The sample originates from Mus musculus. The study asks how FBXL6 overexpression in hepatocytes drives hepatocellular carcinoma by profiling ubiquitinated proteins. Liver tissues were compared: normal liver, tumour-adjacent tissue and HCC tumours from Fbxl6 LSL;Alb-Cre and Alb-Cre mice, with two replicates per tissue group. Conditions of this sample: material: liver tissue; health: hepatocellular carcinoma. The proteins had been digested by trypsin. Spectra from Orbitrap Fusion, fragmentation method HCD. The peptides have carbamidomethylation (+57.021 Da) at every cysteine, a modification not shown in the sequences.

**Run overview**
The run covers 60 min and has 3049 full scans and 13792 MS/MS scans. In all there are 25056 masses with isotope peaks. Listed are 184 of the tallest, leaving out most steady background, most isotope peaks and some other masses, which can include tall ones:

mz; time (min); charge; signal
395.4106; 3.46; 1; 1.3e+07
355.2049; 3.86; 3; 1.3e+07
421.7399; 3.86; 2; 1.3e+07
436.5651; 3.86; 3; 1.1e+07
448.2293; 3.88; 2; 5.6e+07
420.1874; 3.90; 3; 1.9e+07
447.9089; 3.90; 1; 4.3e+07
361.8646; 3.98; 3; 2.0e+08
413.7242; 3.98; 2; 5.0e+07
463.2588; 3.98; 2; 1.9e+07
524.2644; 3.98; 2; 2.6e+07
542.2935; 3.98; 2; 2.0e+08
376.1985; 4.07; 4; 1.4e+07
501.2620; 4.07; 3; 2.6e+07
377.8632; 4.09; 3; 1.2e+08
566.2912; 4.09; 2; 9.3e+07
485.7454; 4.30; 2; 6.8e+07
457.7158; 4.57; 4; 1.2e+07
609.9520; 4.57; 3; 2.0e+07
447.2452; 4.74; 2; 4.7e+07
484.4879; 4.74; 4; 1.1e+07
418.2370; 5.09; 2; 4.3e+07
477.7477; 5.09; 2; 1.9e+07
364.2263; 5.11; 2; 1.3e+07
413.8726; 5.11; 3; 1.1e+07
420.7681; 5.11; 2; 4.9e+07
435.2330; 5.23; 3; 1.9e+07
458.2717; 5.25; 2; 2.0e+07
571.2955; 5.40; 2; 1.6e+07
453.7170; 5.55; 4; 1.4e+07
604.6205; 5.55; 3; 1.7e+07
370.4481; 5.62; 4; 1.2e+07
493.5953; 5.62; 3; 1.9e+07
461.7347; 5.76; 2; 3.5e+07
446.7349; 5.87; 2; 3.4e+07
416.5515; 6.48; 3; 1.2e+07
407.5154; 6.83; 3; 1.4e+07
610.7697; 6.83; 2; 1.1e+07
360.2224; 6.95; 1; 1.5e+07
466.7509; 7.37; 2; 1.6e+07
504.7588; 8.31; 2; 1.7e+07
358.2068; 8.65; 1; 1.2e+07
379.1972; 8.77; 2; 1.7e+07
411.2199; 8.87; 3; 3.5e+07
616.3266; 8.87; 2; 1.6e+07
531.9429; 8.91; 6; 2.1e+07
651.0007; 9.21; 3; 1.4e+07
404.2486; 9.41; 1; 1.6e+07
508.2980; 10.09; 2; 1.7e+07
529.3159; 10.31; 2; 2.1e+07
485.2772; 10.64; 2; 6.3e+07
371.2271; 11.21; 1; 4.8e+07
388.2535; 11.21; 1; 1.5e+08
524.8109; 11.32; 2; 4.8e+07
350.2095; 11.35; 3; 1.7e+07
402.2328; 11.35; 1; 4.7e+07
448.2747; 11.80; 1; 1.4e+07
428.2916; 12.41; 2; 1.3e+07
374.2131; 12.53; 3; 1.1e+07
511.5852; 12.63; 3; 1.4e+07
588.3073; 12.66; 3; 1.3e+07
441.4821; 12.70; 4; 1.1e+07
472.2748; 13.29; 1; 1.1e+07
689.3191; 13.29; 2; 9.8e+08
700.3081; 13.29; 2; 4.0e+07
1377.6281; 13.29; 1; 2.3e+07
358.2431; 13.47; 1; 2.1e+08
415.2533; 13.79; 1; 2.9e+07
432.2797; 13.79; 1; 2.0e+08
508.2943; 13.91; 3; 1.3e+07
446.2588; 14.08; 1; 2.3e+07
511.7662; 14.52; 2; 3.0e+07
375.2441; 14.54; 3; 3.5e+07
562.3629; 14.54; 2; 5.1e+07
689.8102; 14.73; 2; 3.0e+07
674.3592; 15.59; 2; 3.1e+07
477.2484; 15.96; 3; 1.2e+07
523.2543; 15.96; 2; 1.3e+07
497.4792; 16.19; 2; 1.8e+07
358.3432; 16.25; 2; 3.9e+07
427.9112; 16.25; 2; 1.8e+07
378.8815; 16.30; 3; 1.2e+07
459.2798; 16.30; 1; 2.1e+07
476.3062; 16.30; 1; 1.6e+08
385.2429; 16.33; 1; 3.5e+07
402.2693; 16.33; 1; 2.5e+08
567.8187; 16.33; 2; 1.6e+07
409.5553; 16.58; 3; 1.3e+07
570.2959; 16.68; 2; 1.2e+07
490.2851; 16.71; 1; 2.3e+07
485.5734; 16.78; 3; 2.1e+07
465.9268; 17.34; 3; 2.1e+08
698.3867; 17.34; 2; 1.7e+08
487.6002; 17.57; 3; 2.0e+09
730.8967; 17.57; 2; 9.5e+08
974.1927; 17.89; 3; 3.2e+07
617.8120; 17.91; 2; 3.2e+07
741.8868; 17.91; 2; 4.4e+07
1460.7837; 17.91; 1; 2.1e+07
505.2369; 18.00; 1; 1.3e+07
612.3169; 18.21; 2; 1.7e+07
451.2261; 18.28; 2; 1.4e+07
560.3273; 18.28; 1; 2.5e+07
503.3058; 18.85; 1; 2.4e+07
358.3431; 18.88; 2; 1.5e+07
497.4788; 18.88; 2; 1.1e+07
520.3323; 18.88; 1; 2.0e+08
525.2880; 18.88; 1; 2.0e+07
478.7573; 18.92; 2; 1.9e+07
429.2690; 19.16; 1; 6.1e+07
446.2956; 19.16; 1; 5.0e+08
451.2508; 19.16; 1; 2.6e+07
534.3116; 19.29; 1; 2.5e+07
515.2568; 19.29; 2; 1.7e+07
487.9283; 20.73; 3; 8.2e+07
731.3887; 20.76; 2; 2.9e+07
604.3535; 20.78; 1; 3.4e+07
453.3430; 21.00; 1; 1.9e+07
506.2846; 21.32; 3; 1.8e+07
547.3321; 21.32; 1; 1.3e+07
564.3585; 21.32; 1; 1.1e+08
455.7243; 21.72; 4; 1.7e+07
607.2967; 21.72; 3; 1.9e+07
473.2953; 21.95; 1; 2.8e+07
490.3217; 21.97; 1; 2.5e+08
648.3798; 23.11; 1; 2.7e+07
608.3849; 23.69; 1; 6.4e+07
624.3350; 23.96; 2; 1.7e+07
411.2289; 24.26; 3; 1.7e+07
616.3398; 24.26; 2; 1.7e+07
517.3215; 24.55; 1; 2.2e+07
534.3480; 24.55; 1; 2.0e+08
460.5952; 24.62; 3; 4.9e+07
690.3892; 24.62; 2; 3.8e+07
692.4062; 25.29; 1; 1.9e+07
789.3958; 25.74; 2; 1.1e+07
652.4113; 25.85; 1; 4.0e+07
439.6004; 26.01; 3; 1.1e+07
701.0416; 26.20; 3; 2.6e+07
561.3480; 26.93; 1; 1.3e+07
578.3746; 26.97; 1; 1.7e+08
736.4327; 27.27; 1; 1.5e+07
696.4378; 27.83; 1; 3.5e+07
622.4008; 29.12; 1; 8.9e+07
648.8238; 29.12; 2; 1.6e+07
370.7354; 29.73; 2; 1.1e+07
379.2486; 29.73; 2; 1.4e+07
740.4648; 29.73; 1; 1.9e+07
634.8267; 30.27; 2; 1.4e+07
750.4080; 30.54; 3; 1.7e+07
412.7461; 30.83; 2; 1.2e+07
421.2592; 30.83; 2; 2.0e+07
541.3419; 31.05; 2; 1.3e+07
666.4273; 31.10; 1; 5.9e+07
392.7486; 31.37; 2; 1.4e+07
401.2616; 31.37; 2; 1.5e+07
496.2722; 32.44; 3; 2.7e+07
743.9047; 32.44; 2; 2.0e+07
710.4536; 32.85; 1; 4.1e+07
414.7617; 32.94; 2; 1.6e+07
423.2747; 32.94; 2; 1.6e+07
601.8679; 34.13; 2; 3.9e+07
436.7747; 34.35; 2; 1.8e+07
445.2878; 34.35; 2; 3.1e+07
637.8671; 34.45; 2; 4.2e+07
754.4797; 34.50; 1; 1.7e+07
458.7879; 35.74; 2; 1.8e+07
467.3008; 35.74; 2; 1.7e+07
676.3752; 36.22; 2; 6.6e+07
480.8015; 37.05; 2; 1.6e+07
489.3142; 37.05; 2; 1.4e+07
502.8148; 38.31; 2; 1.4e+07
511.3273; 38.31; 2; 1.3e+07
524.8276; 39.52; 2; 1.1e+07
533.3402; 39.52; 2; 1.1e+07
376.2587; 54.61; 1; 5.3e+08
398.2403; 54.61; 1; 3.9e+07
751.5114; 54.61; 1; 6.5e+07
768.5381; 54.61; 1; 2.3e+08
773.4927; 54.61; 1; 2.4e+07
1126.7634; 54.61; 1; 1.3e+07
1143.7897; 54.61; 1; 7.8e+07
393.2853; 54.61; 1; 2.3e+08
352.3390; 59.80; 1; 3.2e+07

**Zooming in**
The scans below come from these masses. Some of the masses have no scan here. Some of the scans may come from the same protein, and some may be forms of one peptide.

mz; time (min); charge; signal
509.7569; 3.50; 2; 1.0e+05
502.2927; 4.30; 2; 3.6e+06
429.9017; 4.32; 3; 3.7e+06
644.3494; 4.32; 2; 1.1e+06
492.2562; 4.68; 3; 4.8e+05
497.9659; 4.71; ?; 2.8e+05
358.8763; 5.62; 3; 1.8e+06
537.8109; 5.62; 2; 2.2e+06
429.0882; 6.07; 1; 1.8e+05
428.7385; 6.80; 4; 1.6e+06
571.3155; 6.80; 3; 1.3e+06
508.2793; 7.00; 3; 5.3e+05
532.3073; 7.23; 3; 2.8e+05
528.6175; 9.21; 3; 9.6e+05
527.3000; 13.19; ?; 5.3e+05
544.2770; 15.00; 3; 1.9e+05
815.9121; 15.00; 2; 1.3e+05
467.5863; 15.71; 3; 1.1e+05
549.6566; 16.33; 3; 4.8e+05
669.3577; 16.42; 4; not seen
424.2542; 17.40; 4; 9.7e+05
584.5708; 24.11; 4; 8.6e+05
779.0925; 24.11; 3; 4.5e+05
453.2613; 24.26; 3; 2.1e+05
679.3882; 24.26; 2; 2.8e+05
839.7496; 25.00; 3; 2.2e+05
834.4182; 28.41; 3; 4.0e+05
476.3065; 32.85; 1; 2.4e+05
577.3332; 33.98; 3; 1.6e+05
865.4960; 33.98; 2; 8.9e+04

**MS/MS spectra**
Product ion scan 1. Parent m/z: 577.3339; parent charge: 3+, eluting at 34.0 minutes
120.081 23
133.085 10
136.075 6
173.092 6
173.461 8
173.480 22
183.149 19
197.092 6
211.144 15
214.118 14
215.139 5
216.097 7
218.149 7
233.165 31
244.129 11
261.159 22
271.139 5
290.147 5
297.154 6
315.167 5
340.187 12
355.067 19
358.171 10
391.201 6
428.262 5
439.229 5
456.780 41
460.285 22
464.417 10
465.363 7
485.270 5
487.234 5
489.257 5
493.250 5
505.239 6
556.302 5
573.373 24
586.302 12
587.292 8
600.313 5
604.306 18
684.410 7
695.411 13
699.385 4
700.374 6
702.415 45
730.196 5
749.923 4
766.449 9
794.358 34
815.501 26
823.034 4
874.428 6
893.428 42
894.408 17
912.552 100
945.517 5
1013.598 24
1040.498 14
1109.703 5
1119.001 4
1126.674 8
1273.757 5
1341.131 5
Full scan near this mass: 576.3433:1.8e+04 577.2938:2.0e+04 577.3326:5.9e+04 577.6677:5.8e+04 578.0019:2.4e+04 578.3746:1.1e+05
Fragment matches:
218.15	y2 +AK
460.29	y3 +K[+114.0429]
573.37	y4 +L
702.42	y5 +E
815.50	y6 +L
912.55	y7 +P
456.78	y7(2+)
1013.60	y8 +T
1126.67	y9 +L
1273.76	y10 +F
214.12	b2 +VN
315.17	b3 +T
604.31	b6 +AAF
684.41	y5-H2O
197.09	b2-NH3
297.15	b3-H2O
439.23	b5-H2O
586.30	b6-H2O
699.39	b7-H2O
700.37	b7-NH3
173.09	internal TA
183.15	internal PL-CO
211.14	internal PL
215.14	internal LT
216.10	internal NT
233.17	internal FL-CO
244.13	internal TAA
261.16	internal FL
340.19	internal PLE
358.17	internal NTAA
391.20	internal TAAF
485.27	internal ELK[+114.0429]
695.41	internal PLELK[+114.0429]
766.45	internal PLELK[+114.0429]A
120.08	Imm-F
Top hit: VNTAAFLTPLELK[+114.0429]AK
Confidence in the match: more likely than not
Alternatives: VNTAAFLTPLELKAK[+114.0429], less likely
Positional isomers that this scan does not fully resolve.
From: CD2-associated protein (Cd2ap, Q9JLQ0)

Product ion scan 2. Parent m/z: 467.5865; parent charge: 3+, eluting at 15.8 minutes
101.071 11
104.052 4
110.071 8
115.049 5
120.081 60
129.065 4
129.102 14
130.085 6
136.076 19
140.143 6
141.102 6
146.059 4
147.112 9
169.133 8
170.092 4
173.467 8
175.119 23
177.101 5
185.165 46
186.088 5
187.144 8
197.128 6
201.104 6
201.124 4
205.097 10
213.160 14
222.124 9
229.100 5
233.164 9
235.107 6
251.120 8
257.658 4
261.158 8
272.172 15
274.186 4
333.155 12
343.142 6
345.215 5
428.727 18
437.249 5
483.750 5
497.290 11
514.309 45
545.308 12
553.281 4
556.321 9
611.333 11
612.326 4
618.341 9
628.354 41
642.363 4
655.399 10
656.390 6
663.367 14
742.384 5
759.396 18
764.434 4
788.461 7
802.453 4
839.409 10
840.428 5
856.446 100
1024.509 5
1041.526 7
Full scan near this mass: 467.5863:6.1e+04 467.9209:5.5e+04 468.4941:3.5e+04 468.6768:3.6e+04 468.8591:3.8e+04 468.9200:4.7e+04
Fragment matches:
175.12	y1 +R
514.31	y3 +PK[+114.0429]
257.66	y3(2+)
628.35	y4 +N
759.40	y5 +M
856.45	y6 +P
428.73	y6(2+)
1041.53	y8 +GQ
213.16	b2 +VL
545.31	b5 +FGQ
642.36	b6 +P
1024.51	y8-NH3
185.17	a2
177.10	internal FG-CO
186.09	internal GQ
201.10	internal PM-CO
205.10	internal FG
229.10	internal PM
233.16	internal LF-CO
261.16	internal LF
333.16	internal FGQ
343.14	internal PMN
101.07	Imm-Q
104.05	Imm-M
120.08	Imm-F
Top hit: VLFGQPMNPK[+114.0429]R
Confidence in the match: almost certain
From: ATP-binding cassette sub-family C member 3 (Abcc3, B2RX12)

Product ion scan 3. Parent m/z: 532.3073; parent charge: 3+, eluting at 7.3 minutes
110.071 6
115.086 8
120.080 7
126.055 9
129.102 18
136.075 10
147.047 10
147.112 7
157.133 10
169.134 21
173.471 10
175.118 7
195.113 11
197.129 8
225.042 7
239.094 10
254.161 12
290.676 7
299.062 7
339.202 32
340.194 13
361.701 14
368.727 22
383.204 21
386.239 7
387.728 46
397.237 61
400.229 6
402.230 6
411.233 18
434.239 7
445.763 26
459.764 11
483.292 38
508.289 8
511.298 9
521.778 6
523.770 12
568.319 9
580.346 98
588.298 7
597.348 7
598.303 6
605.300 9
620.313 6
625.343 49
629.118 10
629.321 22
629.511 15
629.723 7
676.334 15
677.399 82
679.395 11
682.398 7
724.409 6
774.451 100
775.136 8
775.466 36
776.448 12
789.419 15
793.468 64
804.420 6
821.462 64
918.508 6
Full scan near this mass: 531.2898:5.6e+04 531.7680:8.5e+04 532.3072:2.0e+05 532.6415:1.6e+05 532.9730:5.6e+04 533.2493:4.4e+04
Fragment matches:
147.11	y1 +K
386.24	y4 +PAA
483.29	y5 +P
580.35	y6 +P
290.68	y6(2+)
677.40	y7 +P
339.20	y7(2+)
774.45	y8 +P
387.73	y8(2+)
254.16	b2 +RP
383.20	b3 +E
625.34	b4 +K[+114.0429]
361.70	b5(2+) +P
821.46	b6 +V
411.23	b6(2+)
918.51	b7 +P
459.76	b7(2+)
508.29	b8(2+) +P
129.10	y1-H2O
402.23	b6-H2O(2+)
597.35	a4
793.47	a6
169.13	internal PV-CO
195.11	internal PP
197.13	internal PV
434.24	internal PPPAA
Top hit: RPEK[+114.0429]PVPPPPPAAK
Confidence in the match: almost certain
From: CD2-associated protein (Cd2ap, Q9JLQ0)

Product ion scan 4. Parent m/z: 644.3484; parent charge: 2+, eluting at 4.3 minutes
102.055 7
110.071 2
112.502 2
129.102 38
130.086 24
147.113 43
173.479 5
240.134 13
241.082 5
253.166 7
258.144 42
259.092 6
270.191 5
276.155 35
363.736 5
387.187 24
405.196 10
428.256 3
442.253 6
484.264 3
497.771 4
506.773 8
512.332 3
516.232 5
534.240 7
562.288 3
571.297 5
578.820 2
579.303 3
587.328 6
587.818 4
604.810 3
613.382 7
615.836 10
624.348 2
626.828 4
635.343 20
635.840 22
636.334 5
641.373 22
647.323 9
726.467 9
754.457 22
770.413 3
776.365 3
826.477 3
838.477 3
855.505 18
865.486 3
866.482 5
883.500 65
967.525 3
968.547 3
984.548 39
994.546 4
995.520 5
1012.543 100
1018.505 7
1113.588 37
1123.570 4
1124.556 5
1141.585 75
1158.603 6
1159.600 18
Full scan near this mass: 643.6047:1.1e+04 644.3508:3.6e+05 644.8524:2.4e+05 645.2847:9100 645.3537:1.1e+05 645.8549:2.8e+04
Fragment matches:
147.11	y1 +K
276.16	y2 +E
405.20	y3 +E
534.24	y4 +E
647.32	y5 +L
776.37	y6 +E
1018.51	y7 +K[+114.0429]
270.19	b2 +LR
512.33	b3 +K[+114.0429]
641.37	b4 +E
754.46	b5 +L
883.50	b6 +E
442.25	b6(2+)
1012.54	b7 +E
506.77	b7(2+)
1141.59	b8 +E
571.30	b8(2+)
129.10	y1-H2O
130.09	y1-NH3
258.14	y2-H2O
387.19	y3-H2O
516.23	y4-H2O
253.17	b2-NH3
624.35	b4-NH3
865.49	b6-H2O
995.52	b7-NH3
497.77	b7-H2O(2+)
1123.57	b8-H2O
1124.56	b8-NH3
562.29	b8-H2O(2+)
613.38	a4
855.51	a6
984.55	a7
1113.59	a8
635.34	precursor-H2O(2+)
635.84	precursor-NH3(2+)
241.08	internal EE-H2O
259.09	internal EE
102.06	Imm-E
Top hit: LRK[+114.0429]ELEEEK
Confidence in the match: almost certain
From: CD2-associated protein (Cd2ap, Q9JLQ0)

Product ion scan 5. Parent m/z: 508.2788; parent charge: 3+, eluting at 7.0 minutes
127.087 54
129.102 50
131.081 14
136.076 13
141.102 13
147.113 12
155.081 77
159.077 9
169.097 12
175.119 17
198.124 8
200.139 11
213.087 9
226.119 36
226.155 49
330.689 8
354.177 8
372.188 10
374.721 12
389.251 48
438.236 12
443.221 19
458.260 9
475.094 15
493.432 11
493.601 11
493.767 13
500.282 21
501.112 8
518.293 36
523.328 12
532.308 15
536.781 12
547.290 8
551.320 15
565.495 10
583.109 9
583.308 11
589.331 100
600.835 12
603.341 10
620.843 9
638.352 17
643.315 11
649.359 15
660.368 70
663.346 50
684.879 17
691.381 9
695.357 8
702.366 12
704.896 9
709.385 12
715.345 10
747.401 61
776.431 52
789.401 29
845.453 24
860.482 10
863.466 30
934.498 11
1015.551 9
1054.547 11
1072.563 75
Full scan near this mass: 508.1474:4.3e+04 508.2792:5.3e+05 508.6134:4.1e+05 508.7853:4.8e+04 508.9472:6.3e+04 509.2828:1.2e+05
Fragment matches:
147.11	y1 +K
389.25	y2 +K[+114.0429]
518.29	y3 +E
589.33	y4 +A
660.37	y5 +A
330.69	y5(2+)
747.40	y6 +S
860.48	y7 +L
1072.56	y9 +PD
536.78	y9(2+)
600.84	y10(2+) +K
649.36	y11(2+) +P
684.88	y12(2+) +A
155.08	b2 +GP
226.12	b3 +A
663.35	b7
776.43	b8 +L
863.47	b9 +S
934.50	b10 +A
129.10	y1-H2O
500.28	y3-H2O
1054.55	y9-H2O
845.45	b9-H2O
127.09	a2
198.12	a3
131.08	internal SA-CO
141.10	internal PA-CO
159.08	internal SA
169.10	internal PA
213.09	internal PD
226.16	internal PK
354.18	internal EK[+114.0429]-H2O
372.19	internal EK[+114.0429]
438.24	internal PKPD
551.32	internal PKPDL
638.35	internal PKPDLS
Top hit: GPAPKPDLSAAEK[+114.0429]K
Confidence in the match: almost certain
From: CD2-associated protein (Cd2ap, Q9JLQ0)

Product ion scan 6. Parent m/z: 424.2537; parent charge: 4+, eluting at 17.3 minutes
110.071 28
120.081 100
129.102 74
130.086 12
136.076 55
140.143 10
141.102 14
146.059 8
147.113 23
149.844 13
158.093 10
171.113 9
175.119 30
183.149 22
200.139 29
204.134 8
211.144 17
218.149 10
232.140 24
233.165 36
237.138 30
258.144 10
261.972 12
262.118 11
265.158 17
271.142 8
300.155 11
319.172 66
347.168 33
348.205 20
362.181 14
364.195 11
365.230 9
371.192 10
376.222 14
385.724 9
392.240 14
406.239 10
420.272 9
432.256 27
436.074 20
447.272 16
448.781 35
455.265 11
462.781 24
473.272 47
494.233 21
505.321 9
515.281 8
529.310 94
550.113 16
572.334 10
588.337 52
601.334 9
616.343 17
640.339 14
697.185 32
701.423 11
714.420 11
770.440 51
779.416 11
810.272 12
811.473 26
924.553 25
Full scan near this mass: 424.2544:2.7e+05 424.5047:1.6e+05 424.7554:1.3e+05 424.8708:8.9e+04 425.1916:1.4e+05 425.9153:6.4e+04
Fragment matches:
175.12	y1 +R
319.17	y3 +GS
432.26	y4 +L
529.31	y5 +P
265.16	y5(2+)
770.44	y7 +LQ
385.72	y7(2+)
601.33	b4
811.47	b6 +PL
406.24	b6(2+)
924.55	b7 +I
462.78	b7(2+)
158.09	y1-NH3
640.34	y6-NH3
258.14	internal LGS
Top hit: KTEK[+114.0429]PLILQPLGSR
Confidence in the match: highly likely
Alternatives: K[+114.0429]TEKPLILQPLGSR, less likely
Positional isomers that this scan does not fully resolve.
From: CD2-associated protein (Cd2ap, Q9JLQ0)

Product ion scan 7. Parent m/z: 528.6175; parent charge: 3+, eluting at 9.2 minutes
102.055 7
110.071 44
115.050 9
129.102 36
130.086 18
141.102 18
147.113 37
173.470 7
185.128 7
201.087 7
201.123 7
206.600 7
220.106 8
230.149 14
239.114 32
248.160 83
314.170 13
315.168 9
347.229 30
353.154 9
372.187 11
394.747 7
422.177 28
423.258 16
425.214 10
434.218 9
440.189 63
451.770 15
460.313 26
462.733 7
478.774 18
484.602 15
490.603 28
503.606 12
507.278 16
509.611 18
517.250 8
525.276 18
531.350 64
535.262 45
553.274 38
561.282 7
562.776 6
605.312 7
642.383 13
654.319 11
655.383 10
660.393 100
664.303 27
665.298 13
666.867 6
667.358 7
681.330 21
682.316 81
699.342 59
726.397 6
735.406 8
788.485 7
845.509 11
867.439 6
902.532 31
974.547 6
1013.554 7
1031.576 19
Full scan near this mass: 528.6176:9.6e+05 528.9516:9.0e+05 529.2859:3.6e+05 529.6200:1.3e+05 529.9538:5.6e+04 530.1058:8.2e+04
Fragment matches:
147.11	y1 +K
248.16	y2 +T
347.23	y3 +V
460.31	y4 +L
531.35	y5 +A
660.39	y6 +E
902.53	y7 +K[+114.0429]
451.77	y7(2+)
1031.58	y8 +E
239.11	b2 +HT
353.15	b3 +N
440.19	b4 +S
553.27	b5 +L
682.32	b6 +E
462.73	b7(2+) +K[+114.0429]
562.78	b9(2+) +EA
129.10	y1-H2O
130.09	y1-NH3
230.15	y2-H2O
642.38	y6-H2O
1013.55	y8-H2O
422.18	b4-H2O
535.26	b5-H2O
664.30	b6-H2O
525.28	a5
654.32	a6
185.13	internal AL
201.09	internal EA
201.12	internal SL
314.17	internal EAL
315.17	internal NSL
372.19	internal EK[+114.0429]
102.06	Imm-E
110.07	Imm-H
Top hit: HTNSLEK[+114.0429]EALVTK
Confidence in the match: almost certain
From: ATP-binding cassette sub-family C member 3 (Abcc3, B2RX12)

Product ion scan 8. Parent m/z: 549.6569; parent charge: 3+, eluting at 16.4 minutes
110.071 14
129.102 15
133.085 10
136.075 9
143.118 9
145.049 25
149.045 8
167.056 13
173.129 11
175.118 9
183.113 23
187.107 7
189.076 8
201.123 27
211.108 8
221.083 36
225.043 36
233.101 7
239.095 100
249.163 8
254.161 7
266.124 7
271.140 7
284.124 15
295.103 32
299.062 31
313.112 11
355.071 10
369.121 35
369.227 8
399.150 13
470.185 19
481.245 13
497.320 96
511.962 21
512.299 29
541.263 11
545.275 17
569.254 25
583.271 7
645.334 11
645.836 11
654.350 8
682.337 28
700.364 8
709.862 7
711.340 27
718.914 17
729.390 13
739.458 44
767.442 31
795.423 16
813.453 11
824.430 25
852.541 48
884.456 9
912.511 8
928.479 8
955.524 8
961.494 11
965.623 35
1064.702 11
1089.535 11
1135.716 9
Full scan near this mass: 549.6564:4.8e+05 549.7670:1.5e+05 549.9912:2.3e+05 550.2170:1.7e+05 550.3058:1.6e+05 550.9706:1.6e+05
Fragment matches:
497.32	y4
249.16	y4(2+)
739.46	y5 +K[+114.0429]
852.54	y6 +L
965.62	y7 +L
1064.70	y8 +V
718.91	y12(2+)
767.44	y13(2+) +P
511.96	y13(3+)
583.27	b6
682.34	b7 +V
795.42	b8 +L
129.10	y1-H2O
654.35	a7
284.12	internal PGE
399.15	internal PGED
470.19	internal PGEDA
569.25	internal PGEDAV
512.30	y13(3+) 13C
Top hit: IPGEDAVLLK[+114.0429]PRPK
Confidence in the match: almost certain
From: ATP-binding cassette sub-family C member 3 (Abcc3, B2RX12)

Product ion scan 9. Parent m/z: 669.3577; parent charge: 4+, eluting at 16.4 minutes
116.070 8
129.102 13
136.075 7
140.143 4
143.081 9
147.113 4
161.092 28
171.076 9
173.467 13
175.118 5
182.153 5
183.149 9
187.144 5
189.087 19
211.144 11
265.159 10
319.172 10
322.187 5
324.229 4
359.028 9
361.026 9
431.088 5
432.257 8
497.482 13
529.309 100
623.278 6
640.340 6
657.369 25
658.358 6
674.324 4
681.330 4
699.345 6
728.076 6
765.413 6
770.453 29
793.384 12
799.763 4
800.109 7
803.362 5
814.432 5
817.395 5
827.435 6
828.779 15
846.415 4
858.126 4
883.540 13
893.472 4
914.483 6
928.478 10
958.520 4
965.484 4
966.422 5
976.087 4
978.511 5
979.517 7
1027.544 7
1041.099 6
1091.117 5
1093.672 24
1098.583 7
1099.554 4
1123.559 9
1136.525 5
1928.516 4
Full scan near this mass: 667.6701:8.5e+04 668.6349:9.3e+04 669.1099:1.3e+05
Fragment matches:
175.12	y1 +R
319.17	y3 +GS
432.26	y4 +L
529.31	y5 +P
265.16	y5(2+)
657.37	y6 +Q
770.45	y7 +L
883.54	y8 +I
1093.67	y10 +PL
1091.12	y18(2+)
799.76	y20(3+) +SE
828.78	y21(3+) +S
189.09	b2 +TS
640.34	y6-NH3
171.08	b2-H2O
161.09	a2
183.15	internal PL-CO
211.14	internal PL
324.23	internal PLI
Top hit: TSSSETEEK[+114.0429]KTEKPLILQPLGSR with an M+2 precursor
Confidence in the match: about even
Alternatives: TSSSETEEKK[+114.0429]TEKPLILQPLGSR with an M+2 precursor, less likely; TSSSETEEKKTEK[+114.0429]PLILQPLGSR with an M+2 precursor, less likely
Positional isomers that this scan does not fully resolve.
From: CD2-associated protein (Cd2ap, Q9JLQ0)

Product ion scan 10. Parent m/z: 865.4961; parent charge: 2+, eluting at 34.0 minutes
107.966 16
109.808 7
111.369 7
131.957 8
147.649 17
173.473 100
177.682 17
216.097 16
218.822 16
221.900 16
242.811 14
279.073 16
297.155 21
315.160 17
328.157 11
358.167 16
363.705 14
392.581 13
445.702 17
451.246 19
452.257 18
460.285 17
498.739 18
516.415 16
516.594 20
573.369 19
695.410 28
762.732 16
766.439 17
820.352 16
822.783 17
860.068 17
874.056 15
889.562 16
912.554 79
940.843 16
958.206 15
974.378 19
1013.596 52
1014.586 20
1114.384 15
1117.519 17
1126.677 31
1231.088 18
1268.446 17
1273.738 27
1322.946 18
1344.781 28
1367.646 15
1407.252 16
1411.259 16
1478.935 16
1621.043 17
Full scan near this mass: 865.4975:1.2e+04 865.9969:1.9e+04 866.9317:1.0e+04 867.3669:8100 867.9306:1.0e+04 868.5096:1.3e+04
Fragment matches:
460.29	y3 +K[+114.0429]AK
573.37	y4 +L
912.55	y7 +PLE
1013.60	y8 +T
1126.68	y9 +L
1273.74	y10 +F
1344.78	y11 +A
315.16	b3 +VNT
297.16	b3-H2O
358.17	internal NTAA
766.44	internal PLELK[+114.0429]A
Top hit: VNTAAFLTPLELK[+114.0429]AK
Confidence in the match: more likely than not
Alternatives: VNTAAFLTPLELKAK[+114.0429], less likely
Positional isomers that this scan does not fully resolve.
From: CD2-associated protein (Cd2ap, Q9JLQ0)

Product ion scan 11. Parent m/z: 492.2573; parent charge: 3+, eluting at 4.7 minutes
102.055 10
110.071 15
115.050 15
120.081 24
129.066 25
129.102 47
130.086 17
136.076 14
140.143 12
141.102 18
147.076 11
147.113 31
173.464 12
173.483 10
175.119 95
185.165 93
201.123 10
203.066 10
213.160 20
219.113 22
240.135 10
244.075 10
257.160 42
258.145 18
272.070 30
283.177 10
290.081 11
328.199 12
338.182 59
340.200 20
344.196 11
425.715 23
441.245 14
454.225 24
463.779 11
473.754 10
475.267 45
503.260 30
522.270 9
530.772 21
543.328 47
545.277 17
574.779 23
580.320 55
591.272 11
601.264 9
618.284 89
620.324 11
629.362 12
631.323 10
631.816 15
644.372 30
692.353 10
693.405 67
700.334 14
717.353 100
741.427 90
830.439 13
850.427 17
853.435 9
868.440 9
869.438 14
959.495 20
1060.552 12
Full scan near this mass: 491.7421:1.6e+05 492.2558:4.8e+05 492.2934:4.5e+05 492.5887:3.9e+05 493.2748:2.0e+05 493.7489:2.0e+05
Fragment matches:
147.11	y1 +K
503.26	y4 +NNQ
618.28	y5 +D
717.35	y6 +V
959.50	y7 +K[+114.0429]
530.77	y8(2+) +T
213.16	b2 +VL
129.10	y1-H2O
130.09	y1-NH3
257.16	y2-H2O
258.15	y2-NH3
185.17	a2
Top hit: VLSDTK[+114.0429]VDNNQK
Confidence in the match: highly likely
From: ATP-binding cassette sub-family C member 3 (Abcc3, B2RX12)

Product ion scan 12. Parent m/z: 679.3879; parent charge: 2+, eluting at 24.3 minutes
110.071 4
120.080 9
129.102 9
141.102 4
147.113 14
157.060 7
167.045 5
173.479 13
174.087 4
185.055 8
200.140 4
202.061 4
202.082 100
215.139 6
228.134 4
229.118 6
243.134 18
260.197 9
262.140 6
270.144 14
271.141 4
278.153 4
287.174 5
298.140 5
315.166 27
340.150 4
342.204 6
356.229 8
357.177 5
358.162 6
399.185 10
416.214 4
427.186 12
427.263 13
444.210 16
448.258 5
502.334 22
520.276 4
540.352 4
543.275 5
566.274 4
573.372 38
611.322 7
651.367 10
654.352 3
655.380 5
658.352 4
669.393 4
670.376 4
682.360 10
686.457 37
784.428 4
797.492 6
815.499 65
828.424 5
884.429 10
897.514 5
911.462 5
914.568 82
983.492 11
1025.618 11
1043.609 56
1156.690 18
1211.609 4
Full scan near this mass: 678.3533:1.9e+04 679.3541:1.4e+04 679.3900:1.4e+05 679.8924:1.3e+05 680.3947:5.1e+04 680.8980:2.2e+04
Fragment matches:
147.11	y1 +K
260.20	y2 +L
502.33	y3 +K[+114.0429]
573.37	y4 +A
686.46	y5 +I
815.50	y6 +E
914.57	y7 +V
1043.61	y8 +E
1156.69	y9 +L
202.08	b2 +SN
315.17	b3 +L
444.21	b4 +E
543.28	b5 +V
129.10	y1-H2O
797.49	y6-H2O
185.06	b2-NH3
298.14	b3-NH3
427.19	b4-NH3
174.09	a2
287.17	a3
416.21	a4
670.38	precursor-H2O(2+)
200.14	internal NL-CO
215.14	internal LE-CO
228.13	internal NL
229.12	internal EV
243.13	internal LE
340.15	internal EVE-H2O
342.20	internal LEV
356.23	internal K[+114.0429]L
357.18	internal NLE
358.16	internal EVE
540.35	internal IAK[+114.0429]L
Top hit: SNLEVEIAK[+114.0429]LK
Confidence in the match: almost certain
From: CD2-associated protein (Cd2ap, Q9JLQ0)

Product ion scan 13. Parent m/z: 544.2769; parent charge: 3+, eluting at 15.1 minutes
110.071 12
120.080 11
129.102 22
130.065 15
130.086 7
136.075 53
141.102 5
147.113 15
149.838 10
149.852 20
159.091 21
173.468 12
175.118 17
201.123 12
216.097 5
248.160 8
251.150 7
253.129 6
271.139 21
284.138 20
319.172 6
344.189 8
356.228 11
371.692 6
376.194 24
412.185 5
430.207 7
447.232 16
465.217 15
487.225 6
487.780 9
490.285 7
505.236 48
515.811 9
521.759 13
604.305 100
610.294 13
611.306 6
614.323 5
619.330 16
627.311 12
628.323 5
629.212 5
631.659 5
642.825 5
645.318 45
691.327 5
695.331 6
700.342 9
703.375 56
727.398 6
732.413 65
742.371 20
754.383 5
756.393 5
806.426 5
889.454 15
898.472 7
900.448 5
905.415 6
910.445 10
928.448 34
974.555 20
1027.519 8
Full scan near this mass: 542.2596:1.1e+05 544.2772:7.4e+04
Fragment matches:
175.12	y1 +R
376.19	y3 +SN
505.24	y4 +E
604.31	y5 +V
703.38	y6 +V
889.45	y7 +W
344.19	b2 +TK[+114.0429]
645.32	b5 +TEA
742.37	b6 +P
371.69	b6(2+)
928.45	b7 +W
1027.52	b8 +V
628.32	b10(2+) +VE
487.23	y4-H2O
756.39	y12-H2O(2+)
627.31	b5-H2O
910.45	b7-H2O
284.14	internal PW
159.09	Imm-W
Top hit: TK[+114.0429]TEAPWVVESNR
Confidence in the match: almost certain
From: ATP-binding cassette sub-family C member 3 (Abcc3, B2RX12)

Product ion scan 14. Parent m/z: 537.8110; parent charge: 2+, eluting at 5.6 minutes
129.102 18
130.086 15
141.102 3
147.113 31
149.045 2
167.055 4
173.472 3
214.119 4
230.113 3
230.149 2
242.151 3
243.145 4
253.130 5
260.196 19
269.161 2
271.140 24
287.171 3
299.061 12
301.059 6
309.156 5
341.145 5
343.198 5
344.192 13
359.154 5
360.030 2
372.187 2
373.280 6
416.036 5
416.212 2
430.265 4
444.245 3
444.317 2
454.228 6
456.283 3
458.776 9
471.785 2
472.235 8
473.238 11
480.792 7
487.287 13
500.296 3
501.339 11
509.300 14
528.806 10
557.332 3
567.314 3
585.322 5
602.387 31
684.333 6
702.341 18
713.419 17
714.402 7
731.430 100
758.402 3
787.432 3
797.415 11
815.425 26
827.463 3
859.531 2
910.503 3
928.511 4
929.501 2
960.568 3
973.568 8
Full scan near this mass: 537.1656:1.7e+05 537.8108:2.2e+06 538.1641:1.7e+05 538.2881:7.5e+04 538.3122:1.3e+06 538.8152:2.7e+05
Fragment matches:
147.11	y1 +K
260.20	y2 +I
373.28	y3 +L
444.32	y4 +A
501.34	y5 +G
602.39	y6 +T
731.43	y7 +E
973.57	y8 +K[+114.0429]
487.29	y8(2+)
344.19	b2 +TK[+114.0429]
473.24	b3 +E
702.34	b6 +TGA
815.43	b7 +L
928.51	b8 +I
129.10	y1-H2O
130.09	y1-NH3
713.42	y7-H2O
714.40	y7-NH3
684.33	b6-H2O
797.42	b7-H2O
910.50	b8-H2O
787.43	a7
528.81	precursor-H2O(2+)
230.11	internal TGA
242.15	internal GAL
343.20	internal TGAL
359.15	internal ETGA
372.19	internal K[+114.0429]E
Top hit: TK[+114.0429]ETGALIK
Confidence in the match: almost certain
From: ATP-binding cassette sub-family C member 3 (Abcc3, B2RX12)

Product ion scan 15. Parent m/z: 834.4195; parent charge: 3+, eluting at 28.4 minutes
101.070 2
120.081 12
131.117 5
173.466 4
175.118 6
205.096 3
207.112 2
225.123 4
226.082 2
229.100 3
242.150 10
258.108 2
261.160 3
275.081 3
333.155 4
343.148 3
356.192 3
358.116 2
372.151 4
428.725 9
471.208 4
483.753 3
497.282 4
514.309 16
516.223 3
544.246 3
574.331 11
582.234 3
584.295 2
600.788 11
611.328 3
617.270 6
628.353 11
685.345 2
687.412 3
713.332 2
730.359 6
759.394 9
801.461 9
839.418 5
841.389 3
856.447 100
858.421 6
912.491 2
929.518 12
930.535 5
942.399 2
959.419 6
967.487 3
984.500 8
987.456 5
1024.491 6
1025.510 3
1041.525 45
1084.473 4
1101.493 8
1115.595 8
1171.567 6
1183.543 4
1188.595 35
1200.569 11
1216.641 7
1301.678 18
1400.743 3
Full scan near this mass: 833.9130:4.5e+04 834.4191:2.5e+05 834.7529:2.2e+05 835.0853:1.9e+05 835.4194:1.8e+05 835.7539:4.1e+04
Relative to scan 2, the neutral mass is about 1100.50 Da heavier. The peaks in common include scan 2's y1, y3, y4, y5, y6, y6(2+) and y8.
Fragment matches:
175.12	y1 +R
514.31	y3 +PK[+114.0429]
628.35	y4 +N
759.39	y5 +M
856.45	y6 +P
428.73	y6(2+)
984.50	y7 +Q
1041.53	y8 +G
1188.60	y9 +F
1301.68	y10 +L
1400.74	y11 +V
242.15	b2 +IQ
356.19	b3 +N
516.22	b4 +C
617.27	b5 +T
730.36	b6 +L
858.42	b7 +Q
987.46	b8 +E
1101.49	b9 +N
1200.57	b10 +V
497.28	y3-NH3
611.33	y4-NH3
839.42	y6-NH3
967.49	y7-NH3
1024.49	y8-NH3
1171.57	y9-NH3
225.12	b2-NH3
713.33	b6-NH3
841.39	b7-NH3
1084.47	b9-NH3
1183.54	b10-NH3
205.10	internal FG
229.10	internal PM
258.11	internal QE
261.16	internal LF
275.08	internal NC
333.16	internal FGQ
372.15	internal QEN
101.07	Imm-Q
120.08	Imm-F
Top hit: IQNCTLQENVLFGQPMNPK[+114.0429]R
Confidence in the match: almost certain
From: ATP-binding cassette sub-family C member 3 (Abcc3, B2RX12)

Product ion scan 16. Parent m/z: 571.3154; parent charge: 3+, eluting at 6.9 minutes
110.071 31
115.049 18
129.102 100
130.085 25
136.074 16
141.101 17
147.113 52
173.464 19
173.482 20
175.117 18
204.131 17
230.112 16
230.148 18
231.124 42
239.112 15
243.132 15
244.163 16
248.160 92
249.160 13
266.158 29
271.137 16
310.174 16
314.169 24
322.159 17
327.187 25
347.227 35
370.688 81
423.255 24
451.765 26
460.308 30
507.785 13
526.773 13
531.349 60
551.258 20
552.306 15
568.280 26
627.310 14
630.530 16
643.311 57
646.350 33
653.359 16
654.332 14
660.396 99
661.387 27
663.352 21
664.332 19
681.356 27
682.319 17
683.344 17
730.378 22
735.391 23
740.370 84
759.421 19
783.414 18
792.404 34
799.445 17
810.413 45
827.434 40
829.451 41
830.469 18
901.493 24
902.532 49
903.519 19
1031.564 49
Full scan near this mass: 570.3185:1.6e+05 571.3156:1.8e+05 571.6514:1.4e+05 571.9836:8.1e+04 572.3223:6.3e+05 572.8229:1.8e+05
Relative to scan 7, the neutral mass is about 128.09 Da heavier. Shared peaks include that scan's y2, y3, y4, y5, y6, y7, y7(2+) and y8. Moved by the same mass, divided by the ion's charge: scan 7's b4 to 568.28 (b5 here), b5 to 681.36 (b6 here), b6 to 810.41 (b7 here), b7(2+) to 526.77 (b8(2+) here).
Fragment matches:
147.11	y1 +K
248.16	y2 +T
347.23	y3 +V
460.31	y4 +L
531.35	y5 +A
660.40	y6 +E
902.53	y7 +K[+114.0429]
451.77	y7(2+)
1031.56	y8 +E
266.16	b2 +KH
568.28	b5 +TNS
681.36	b6 +L
810.41	b7 +E
526.77	b8(2+) +K[+114.0429]
683.34	b11(2+) +EAL
783.41	b13(2+) +VT
129.10	y1-H2O
130.09	y1-NH3
230.15	y2-H2O
507.79	y8-NH3(2+)
551.26	b5-NH3
663.35	b6-H2O
664.33	b6-NH3
792.40	b7-H2O
239.11	internal HT
243.13	internal LE
314.17	internal EAL
110.07	Imm-H
Top hit: KHTNSLEK[+114.0429]EALVTK
Confidence in the match: almost certain
From: ATP-binding cassette sub-family C member 3 (Abcc3, B2RX12)

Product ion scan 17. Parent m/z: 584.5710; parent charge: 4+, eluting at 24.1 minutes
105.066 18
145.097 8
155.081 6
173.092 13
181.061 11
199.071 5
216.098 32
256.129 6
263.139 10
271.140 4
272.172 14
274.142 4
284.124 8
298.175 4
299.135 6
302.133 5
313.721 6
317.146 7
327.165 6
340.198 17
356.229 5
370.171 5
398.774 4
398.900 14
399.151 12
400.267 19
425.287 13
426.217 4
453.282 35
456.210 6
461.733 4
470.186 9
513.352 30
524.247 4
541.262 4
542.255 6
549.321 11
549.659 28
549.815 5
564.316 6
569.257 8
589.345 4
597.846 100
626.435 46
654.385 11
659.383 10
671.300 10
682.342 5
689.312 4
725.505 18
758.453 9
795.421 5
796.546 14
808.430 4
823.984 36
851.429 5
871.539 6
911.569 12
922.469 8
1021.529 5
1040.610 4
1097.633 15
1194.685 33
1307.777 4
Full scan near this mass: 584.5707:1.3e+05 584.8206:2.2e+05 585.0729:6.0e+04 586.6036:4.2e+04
Fragment matches:
272.17	y2 +PR
400.27	y3 +K
513.35	y4 +L
626.44	y5 +L
313.72	y5(2+)
725.51	y6 +V
796.55	y7 +A
398.77	y7(2+)
911.57	y8 +D
1040.61	y9 +E
1097.63	y10 +G
549.32	y10(2+)
1194.69	y11 +P
597.85	y11(2+)
398.90	y11(3+)
1307.78	y12 +I
654.39	y12(2+)
823.98	y14(2+) +PK[+114.0429]
549.66	y14(3+)
216.10	b2 +SQ
317.15	b3 +T
689.31	b7
199.07	b2-NH3
299.14	b3-H2O
370.17	b4-H2O
542.26	b6-H2O
671.30	b7-H2O
145.10	internal TA-CO
155.08	internal PG
173.09	internal TA
256.13	internal TAT-H2O
274.14	internal TAT
284.12	internal PGE
302.13	internal TAE
340.20	internal PK[+114.0429]
356.23	internal K[+114.0429]I
399.15	internal PGED
453.28	internal PK[+114.0429]I
470.19	internal PGEDA
569.26	internal PGEDAV
Top hit: SQTATAEPK[+114.0429]IPGEDAVLLKPR
Confidence in the match: almost certain
From: ATP-binding cassette sub-family C member 3 (Abcc3, B2RX12)

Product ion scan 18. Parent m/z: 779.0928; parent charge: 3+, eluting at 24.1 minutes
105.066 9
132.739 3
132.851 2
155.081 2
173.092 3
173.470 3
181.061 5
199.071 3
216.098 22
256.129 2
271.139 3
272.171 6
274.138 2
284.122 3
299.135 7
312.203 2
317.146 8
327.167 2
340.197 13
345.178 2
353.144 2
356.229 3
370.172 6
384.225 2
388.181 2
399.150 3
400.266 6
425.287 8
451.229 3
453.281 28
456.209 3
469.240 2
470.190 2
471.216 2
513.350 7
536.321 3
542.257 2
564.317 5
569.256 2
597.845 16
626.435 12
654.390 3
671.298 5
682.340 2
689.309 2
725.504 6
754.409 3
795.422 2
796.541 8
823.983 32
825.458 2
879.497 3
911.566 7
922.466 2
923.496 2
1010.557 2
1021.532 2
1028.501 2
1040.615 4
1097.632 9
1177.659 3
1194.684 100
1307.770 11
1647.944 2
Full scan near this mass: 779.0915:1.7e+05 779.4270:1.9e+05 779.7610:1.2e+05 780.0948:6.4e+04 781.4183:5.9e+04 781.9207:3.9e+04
The same neutral mass as scan 17, in a different charge state and at about the same time. The peaks in common include scan 17's y8, y9, y10, y11, y11(2+), y12, y12(2+) and y14(2+).
Fragment matches:
272.17	y2 +PR
400.27	y3 +K
513.35	y4 +L
626.44	y5 +L
725.50	y6 +V
796.54	y7 +A
911.57	y8 +D
1040.62	y9 +E
1097.63	y10 +G
1194.68	y11 +P
597.85	y11(2+)
1307.77	y12 +I
654.39	y12(2+)
823.98	y14(2+) +PK[+114.0429]
216.10	b2 +SQ
317.15	b3 +T
388.18	b4 +A
689.31	b7 +TAE
1028.50	b9 +PK[+114.0429]
1177.66	y11-NH3
879.50	y15-H2O(2+)
199.07	b2-NH3
299.14	b3-H2O
370.17	b4-H2O
471.22	b5-H2O
542.26	b6-H2O
671.30	b7-H2O
155.08	internal PG
173.09	internal TA
256.13	internal TAT-H2O
274.14	internal TAT
284.12	internal PGE
312.20	internal PK[+114.0429]-CO
340.20	internal PK[+114.0429]
345.18	internal TATA
356.23	internal K[+114.0429]I
399.15	internal PGED
451.23	internal EPK[+114.0429]-H2O
453.28	internal PK[+114.0429]I
469.24	internal EPK[+114.0429]
470.19	internal PGEDA
569.26	internal PGEDAV
Top hit: SQTATAEPK[+114.0429]IPGEDAVLLKPR
Confidence in the match: almost certain
From: ATP-binding cassette sub-family C member 3 (Abcc3, B2RX12)

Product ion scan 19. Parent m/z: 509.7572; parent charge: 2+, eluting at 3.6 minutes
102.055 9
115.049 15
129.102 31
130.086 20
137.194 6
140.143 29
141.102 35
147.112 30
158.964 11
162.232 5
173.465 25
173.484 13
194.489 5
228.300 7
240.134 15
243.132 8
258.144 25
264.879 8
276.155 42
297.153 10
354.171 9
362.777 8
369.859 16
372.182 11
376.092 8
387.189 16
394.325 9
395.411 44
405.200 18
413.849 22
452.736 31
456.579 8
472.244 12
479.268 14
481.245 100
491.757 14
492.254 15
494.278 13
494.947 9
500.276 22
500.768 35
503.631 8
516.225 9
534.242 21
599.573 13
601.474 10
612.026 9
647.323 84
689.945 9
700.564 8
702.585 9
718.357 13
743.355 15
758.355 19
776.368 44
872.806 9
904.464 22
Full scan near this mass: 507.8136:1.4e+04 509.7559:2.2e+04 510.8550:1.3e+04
Relative to scan 4, this peptide measures about 269.18 Da lighter. The peaks in common include scan 4's y1, y2, y3, y4, y5 and y6. Shifted by that mass: that scan's b4 to 372.18 (b2 here), b7 to 743.36 (b5 here).
Fragment matches:
147.11	y1 +K
276.16	y2 +E
405.20	y3 +E
534.24	y4 +E
647.32	y5 +L
776.37	y6 +E
372.18	b2 +K[+114.0429]E
743.36	b5 +LEE
129.10	y1-H2O
130.09	y1-NH3
258.14	y2-H2O
387.19	y3-H2O
516.23	y4-H2O
758.36	y6-H2O
354.17	b2-H2O
102.06	Imm-E
Top hit: K[+114.0429]ELEEEK
Confidence in the match: almost certain
From: CD2-associated protein (Cd2ap, Q9JLQ0) (or a close relative)

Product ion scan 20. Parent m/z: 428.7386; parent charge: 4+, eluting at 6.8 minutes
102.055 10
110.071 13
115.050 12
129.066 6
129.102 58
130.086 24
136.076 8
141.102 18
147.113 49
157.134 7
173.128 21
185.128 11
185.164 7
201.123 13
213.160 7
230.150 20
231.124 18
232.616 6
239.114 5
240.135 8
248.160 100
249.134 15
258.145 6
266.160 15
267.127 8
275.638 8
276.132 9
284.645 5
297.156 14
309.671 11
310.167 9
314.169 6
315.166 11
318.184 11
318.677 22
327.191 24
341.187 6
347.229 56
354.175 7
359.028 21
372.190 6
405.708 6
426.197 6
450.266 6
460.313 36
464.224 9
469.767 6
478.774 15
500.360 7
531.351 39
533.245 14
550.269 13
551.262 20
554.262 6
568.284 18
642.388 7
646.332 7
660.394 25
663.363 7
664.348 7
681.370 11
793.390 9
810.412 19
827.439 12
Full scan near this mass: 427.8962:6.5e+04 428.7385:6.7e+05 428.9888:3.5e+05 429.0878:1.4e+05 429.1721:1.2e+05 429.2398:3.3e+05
The same neutral mass as scan 16, in a different charge state and at about the same time. The peaks in common include scan 16's b6, b7, y1, y2, y3, y4, y5 and y6.
Fragment matches:
147.11	y1 +K
248.16	y2 +T
347.23	y3 +V
460.31	y4 +L
531.35	y5 +A
660.39	y6 +E
266.16	b2 +KH
568.28	b5 +TNS
284.65	b5(2+)
681.37	b6 +L
341.19	b6(2+)
810.41	b7 +E
405.71	b7(2+)
129.10	y1-H2O
130.09	y1-NH3
230.15	y2-H2O
642.39	y6-H2O
249.13	b2-NH3
464.22	b4-NH3
232.62	b4-NH3(2+)
550.27	b5-H2O
551.26	b5-NH3
275.64	b5-H2O(2+)
276.13	b5-NH3(2+)
663.36	b6-H2O
664.35	b6-NH3
793.39	b7-NH3
157.13	internal AL-CO
173.13	internal SL-CO
185.13	internal AL
185.16	internal LV-CO
201.12	internal SL
213.16	internal LV
239.11	internal HT
297.16	internal NSL-H2O
314.17	internal EAL
315.17	internal NSL
354.18	internal EK[+114.0429]-H2O
372.19	internal EK[+114.0429]
102.06	Imm-E
110.07	Imm-H
Top hit: KHTNSLEK[+114.0429]EALVTK
Confidence in the match: almost certain
From: ATP-binding cassette sub-family C member 3 (Abcc3, B2RX12)

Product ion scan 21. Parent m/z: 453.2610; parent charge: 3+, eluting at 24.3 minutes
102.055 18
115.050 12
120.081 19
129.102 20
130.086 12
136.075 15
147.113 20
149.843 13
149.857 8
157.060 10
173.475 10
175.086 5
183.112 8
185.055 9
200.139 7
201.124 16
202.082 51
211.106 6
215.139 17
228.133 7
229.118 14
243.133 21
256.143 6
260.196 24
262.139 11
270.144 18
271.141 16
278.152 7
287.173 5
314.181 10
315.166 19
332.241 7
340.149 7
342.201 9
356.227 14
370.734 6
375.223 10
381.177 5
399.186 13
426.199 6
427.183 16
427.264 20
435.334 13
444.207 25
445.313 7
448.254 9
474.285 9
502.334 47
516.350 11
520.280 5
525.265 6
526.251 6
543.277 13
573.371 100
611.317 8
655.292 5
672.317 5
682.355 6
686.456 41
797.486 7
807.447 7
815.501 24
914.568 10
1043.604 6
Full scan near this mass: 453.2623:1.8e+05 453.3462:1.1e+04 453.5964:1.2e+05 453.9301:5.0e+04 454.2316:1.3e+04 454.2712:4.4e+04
The same neutral mass as scan 12, in a different charge state and at about the same time. Recurring here: that scan's y1, y2, y3, y4, y5, y6, y7 and y8.
Fragment matches:
147.11	y1 +K
260.20	y2 +L
502.33	y3 +K[+114.0429]
573.37	y4 +A
686.46	y5 +I
815.50	y6 +E
914.57	y7 +V
1043.60	y8 +E
202.08	b2 +SN
315.17	b3 +L
444.21	b4 +E
543.28	b5 +V
672.32	b6 +E
129.10	y1-H2O
130.09	y1-NH3
797.49	y6-H2O
185.06	b2-NH3
426.20	b4-H2O
427.18	b4-NH3
525.27	b5-H2O
526.25	b5-NH3
655.29	b6-NH3
287.17	a3
200.14	internal NL-CO
201.12	internal EV-CO
211.11	internal EV-H2O
215.14	internal LE-CO
228.13	internal NL
229.12	internal EV
243.13	internal LE
314.18	internal AK[+114.0429]
342.20	internal LEV
356.23	internal K[+114.0429]L
427.26	internal IAK[+114.0429]
102.06	Imm-E
Top hit: SNLEVEIAK[+114.0429]LK
Confidence in the match: almost certain
From: CD2-associated protein (Cd2ap, Q9JLQ0)

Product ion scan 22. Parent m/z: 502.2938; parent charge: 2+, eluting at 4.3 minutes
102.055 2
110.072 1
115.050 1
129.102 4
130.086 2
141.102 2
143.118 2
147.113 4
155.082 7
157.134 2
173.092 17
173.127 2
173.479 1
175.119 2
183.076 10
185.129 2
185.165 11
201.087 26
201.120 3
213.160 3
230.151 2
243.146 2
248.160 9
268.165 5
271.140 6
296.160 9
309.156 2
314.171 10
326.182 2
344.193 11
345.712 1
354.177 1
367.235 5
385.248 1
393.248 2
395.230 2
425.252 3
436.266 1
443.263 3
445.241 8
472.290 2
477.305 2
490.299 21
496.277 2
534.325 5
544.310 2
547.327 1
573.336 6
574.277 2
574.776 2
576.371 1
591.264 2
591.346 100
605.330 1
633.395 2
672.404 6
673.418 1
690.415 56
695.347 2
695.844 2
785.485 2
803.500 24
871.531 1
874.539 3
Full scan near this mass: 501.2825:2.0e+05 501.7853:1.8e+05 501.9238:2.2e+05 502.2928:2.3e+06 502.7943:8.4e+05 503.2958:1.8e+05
Fragment matches:
147.11	y1 +K
248.16	y2 +T
490.30	y3 +K[+114.0429]
591.35	y4 +T
690.42	y5 +V
345.71	y5(2+)
803.50	y6 +L
874.54	y7 +A
201.09	b2 +EA
314.17	b3 +L
129.10	y1-H2O
130.09	y1-NH3
230.15	y2-H2O
472.29	y3-H2O
573.34	y4-H2O
672.40	y5-H2O
785.49	y6-H2O
393.25	y6-H2O(2+)
183.08	b2-H2O
296.16	b3-H2O
395.23	b4-H2O
496.28	b5-H2O
102.06	a1
173.09	a2
157.13	internal AL-CO
185.13	internal AL
185.17	internal LV-CO
213.16	internal LV
326.18	internal TK[+114.0429]-H2O
344.19	internal TK[+114.0429]
385.25	internal ALVT
425.25	internal VTK[+114.0429]-H2O
443.26	internal VTK[+114.0429]
445.24	internal TK[+114.0429]T
544.31	internal VTK[+114.0429]T
Top hit: EALVTK[+114.0429]TK
Confidence in the match: almost certain
From: ATP-binding cassette sub-family C member 3 (Abcc3, B2RX12)

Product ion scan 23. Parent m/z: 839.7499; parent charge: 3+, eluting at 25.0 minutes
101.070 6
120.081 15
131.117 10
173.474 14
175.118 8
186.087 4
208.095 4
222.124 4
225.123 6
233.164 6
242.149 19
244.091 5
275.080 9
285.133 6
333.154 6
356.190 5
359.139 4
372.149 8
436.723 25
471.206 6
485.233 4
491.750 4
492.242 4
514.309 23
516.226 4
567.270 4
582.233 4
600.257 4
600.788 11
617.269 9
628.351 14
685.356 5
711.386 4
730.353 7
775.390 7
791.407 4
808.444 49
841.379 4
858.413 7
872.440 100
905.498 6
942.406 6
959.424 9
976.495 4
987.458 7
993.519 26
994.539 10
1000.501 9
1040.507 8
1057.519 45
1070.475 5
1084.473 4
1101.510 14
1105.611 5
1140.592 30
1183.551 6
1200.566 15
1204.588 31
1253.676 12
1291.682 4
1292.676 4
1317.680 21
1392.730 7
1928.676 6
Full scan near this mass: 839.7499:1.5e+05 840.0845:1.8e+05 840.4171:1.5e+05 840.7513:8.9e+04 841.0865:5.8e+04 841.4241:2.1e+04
Compared with scan 15, this peptide measures about 15.99 Da heavier. Recurring here: that scan's b5, b6, b7, b8, b10, y1, y3 and y4. Shifted by that mass, divided by the ion's charge: that scan's y5 to 775.39, y6 to 872.44, y6(2+) to 436.72, y7 to 1000.50, y8 to 1057.52.
Fragment matches:
175.12	y1 +R
514.31	y3 +PK[+114.0429]
628.35	y4 +N
775.39	y5 +M[+15.9949]
872.44	y6 +P
436.72	y6(2+)
1000.50	y7 +Q
1057.52	y8 +G
1204.59	y9 +F
1317.68	y10 +L
242.15	b2 +IQ
356.19	b3 +N
516.23	b4 +C
617.27	b5 +T
730.35	b6 +L
858.41	b7 +Q
987.46	b8 +E
1200.57	b10 +NV
711.39	y5-CH4SO
808.44	y6-CH4SO
492.24	y7-NH3(2+)
993.52	y8-CH4SO
1140.59	y9-CH4SO
1253.68	y10-CH4SO
225.12	b2-NH3
841.38	b7-NH3
1084.47	b9-NH3
186.09	internal GQ
244.09	internal EN
275.08	internal NC
333.15	internal FGQ
359.14	internal PM[+15.9949]N
372.15	internal QEN
485.23	internal LQEN
101.07	Imm-Q
120.08	Imm-F
Top hit: IQNCTLQENVLFGQPM[+15.9949]NPK[+114.0429]R
Confidence in the match: almost certain
From: ATP-binding cassette sub-family C member 3 (Abcc3, B2RX12)

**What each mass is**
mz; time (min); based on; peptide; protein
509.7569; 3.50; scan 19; K[+114.0429]ELEEEK; Cd2ap (or a close relative)
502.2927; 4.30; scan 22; EALVTK[+114.0429]TK; Abcc3
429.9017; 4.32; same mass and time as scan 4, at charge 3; LRK[+114.0429]ELEEEK; Cd2ap
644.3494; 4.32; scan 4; LRK[+114.0429]ELEEEK; Cd2ap
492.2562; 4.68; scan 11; VLSDTK[+114.0429]VDNNQK; Abcc3
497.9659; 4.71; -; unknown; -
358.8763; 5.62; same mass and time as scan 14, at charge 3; TK[+114.0429]ETGALIK; Abcc3
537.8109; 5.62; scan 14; TK[+114.0429]ETGALIK; Abcc3
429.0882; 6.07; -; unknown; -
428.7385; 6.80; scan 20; KHTNSLEK[+114.0429]EALVTK; Abcc3
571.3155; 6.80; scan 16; KHTNSLEK[+114.0429]EALVTK; Abcc3
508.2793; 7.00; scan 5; GPAPKPDLSAAEK[+114.0429]K; Cd2ap
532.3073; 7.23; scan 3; RPEK[+114.0429]PVPPPPPAAK; Cd2ap
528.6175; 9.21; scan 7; HTNSLEK[+114.0429]EALVTK; Abcc3
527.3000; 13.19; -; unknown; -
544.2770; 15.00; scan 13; TK[+114.0429]TEAPWVVESNR; Abcc3
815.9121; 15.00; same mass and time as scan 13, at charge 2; TK[+114.0429]TEAPWVVESNR; Abcc3
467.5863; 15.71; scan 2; VLFGQPMNPK[+114.0429]R; Abcc3
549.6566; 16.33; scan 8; IPGEDAVLLK[+114.0429]PRPK; Abcc3
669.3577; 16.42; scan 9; TSSSETEEK[+114.0429]KTEKPLILQPLGSR with an M+2 precursor (site uncertain); Cd2ap
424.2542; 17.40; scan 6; KTEK[+114.0429]PLILQPLGSR (site uncertain); Cd2ap
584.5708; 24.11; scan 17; SQTATAEPK[+114.0429]IPGEDAVLLKPR; Abcc3
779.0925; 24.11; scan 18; SQTATAEPK[+114.0429]IPGEDAVLLKPR; Abcc3
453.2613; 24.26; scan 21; SNLEVEIAK[+114.0429]LK; Cd2ap
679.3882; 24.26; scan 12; SNLEVEIAK[+114.0429]LK; Cd2ap
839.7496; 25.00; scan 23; IQNCTLQENVLFGQPM[+15.9949]NPK[+114.0429]R; Abcc3
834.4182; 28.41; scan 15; IQNCTLQENVLFGQPMNPK[+114.0429]R; Abcc3
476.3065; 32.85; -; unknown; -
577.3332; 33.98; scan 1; VNTAAFLTPLELK[+114.0429]AK (site uncertain); Cd2ap
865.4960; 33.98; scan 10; VNTAAFLTPLELK[+114.0429]AK (site uncertain); Cd2ap

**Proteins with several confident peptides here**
- Scans 1, 3, 4, 5, 6, 9, 10, 12, 19 and 21: 8 peptides of CD2-associated protein (Cd2ap, Q9JLQ0). These scans cover residues 231-253, 347-360, 412-425, 556-570, 609-617 and 621-631 of its 637 residues. 1 of the peptides could also come from a close relative.
- Scans 2, 7, 8, 11, 13, 14, 15, 16, 17, 18, 20, 22 and 23: 10 peptides of ATP-binding cassette sub-family C member 3 (Abcc3, B2RX12). These scans cover residues 270-292, 699-718, 919-941, 1168-1179 and 1262-1274 of its 1523 residues.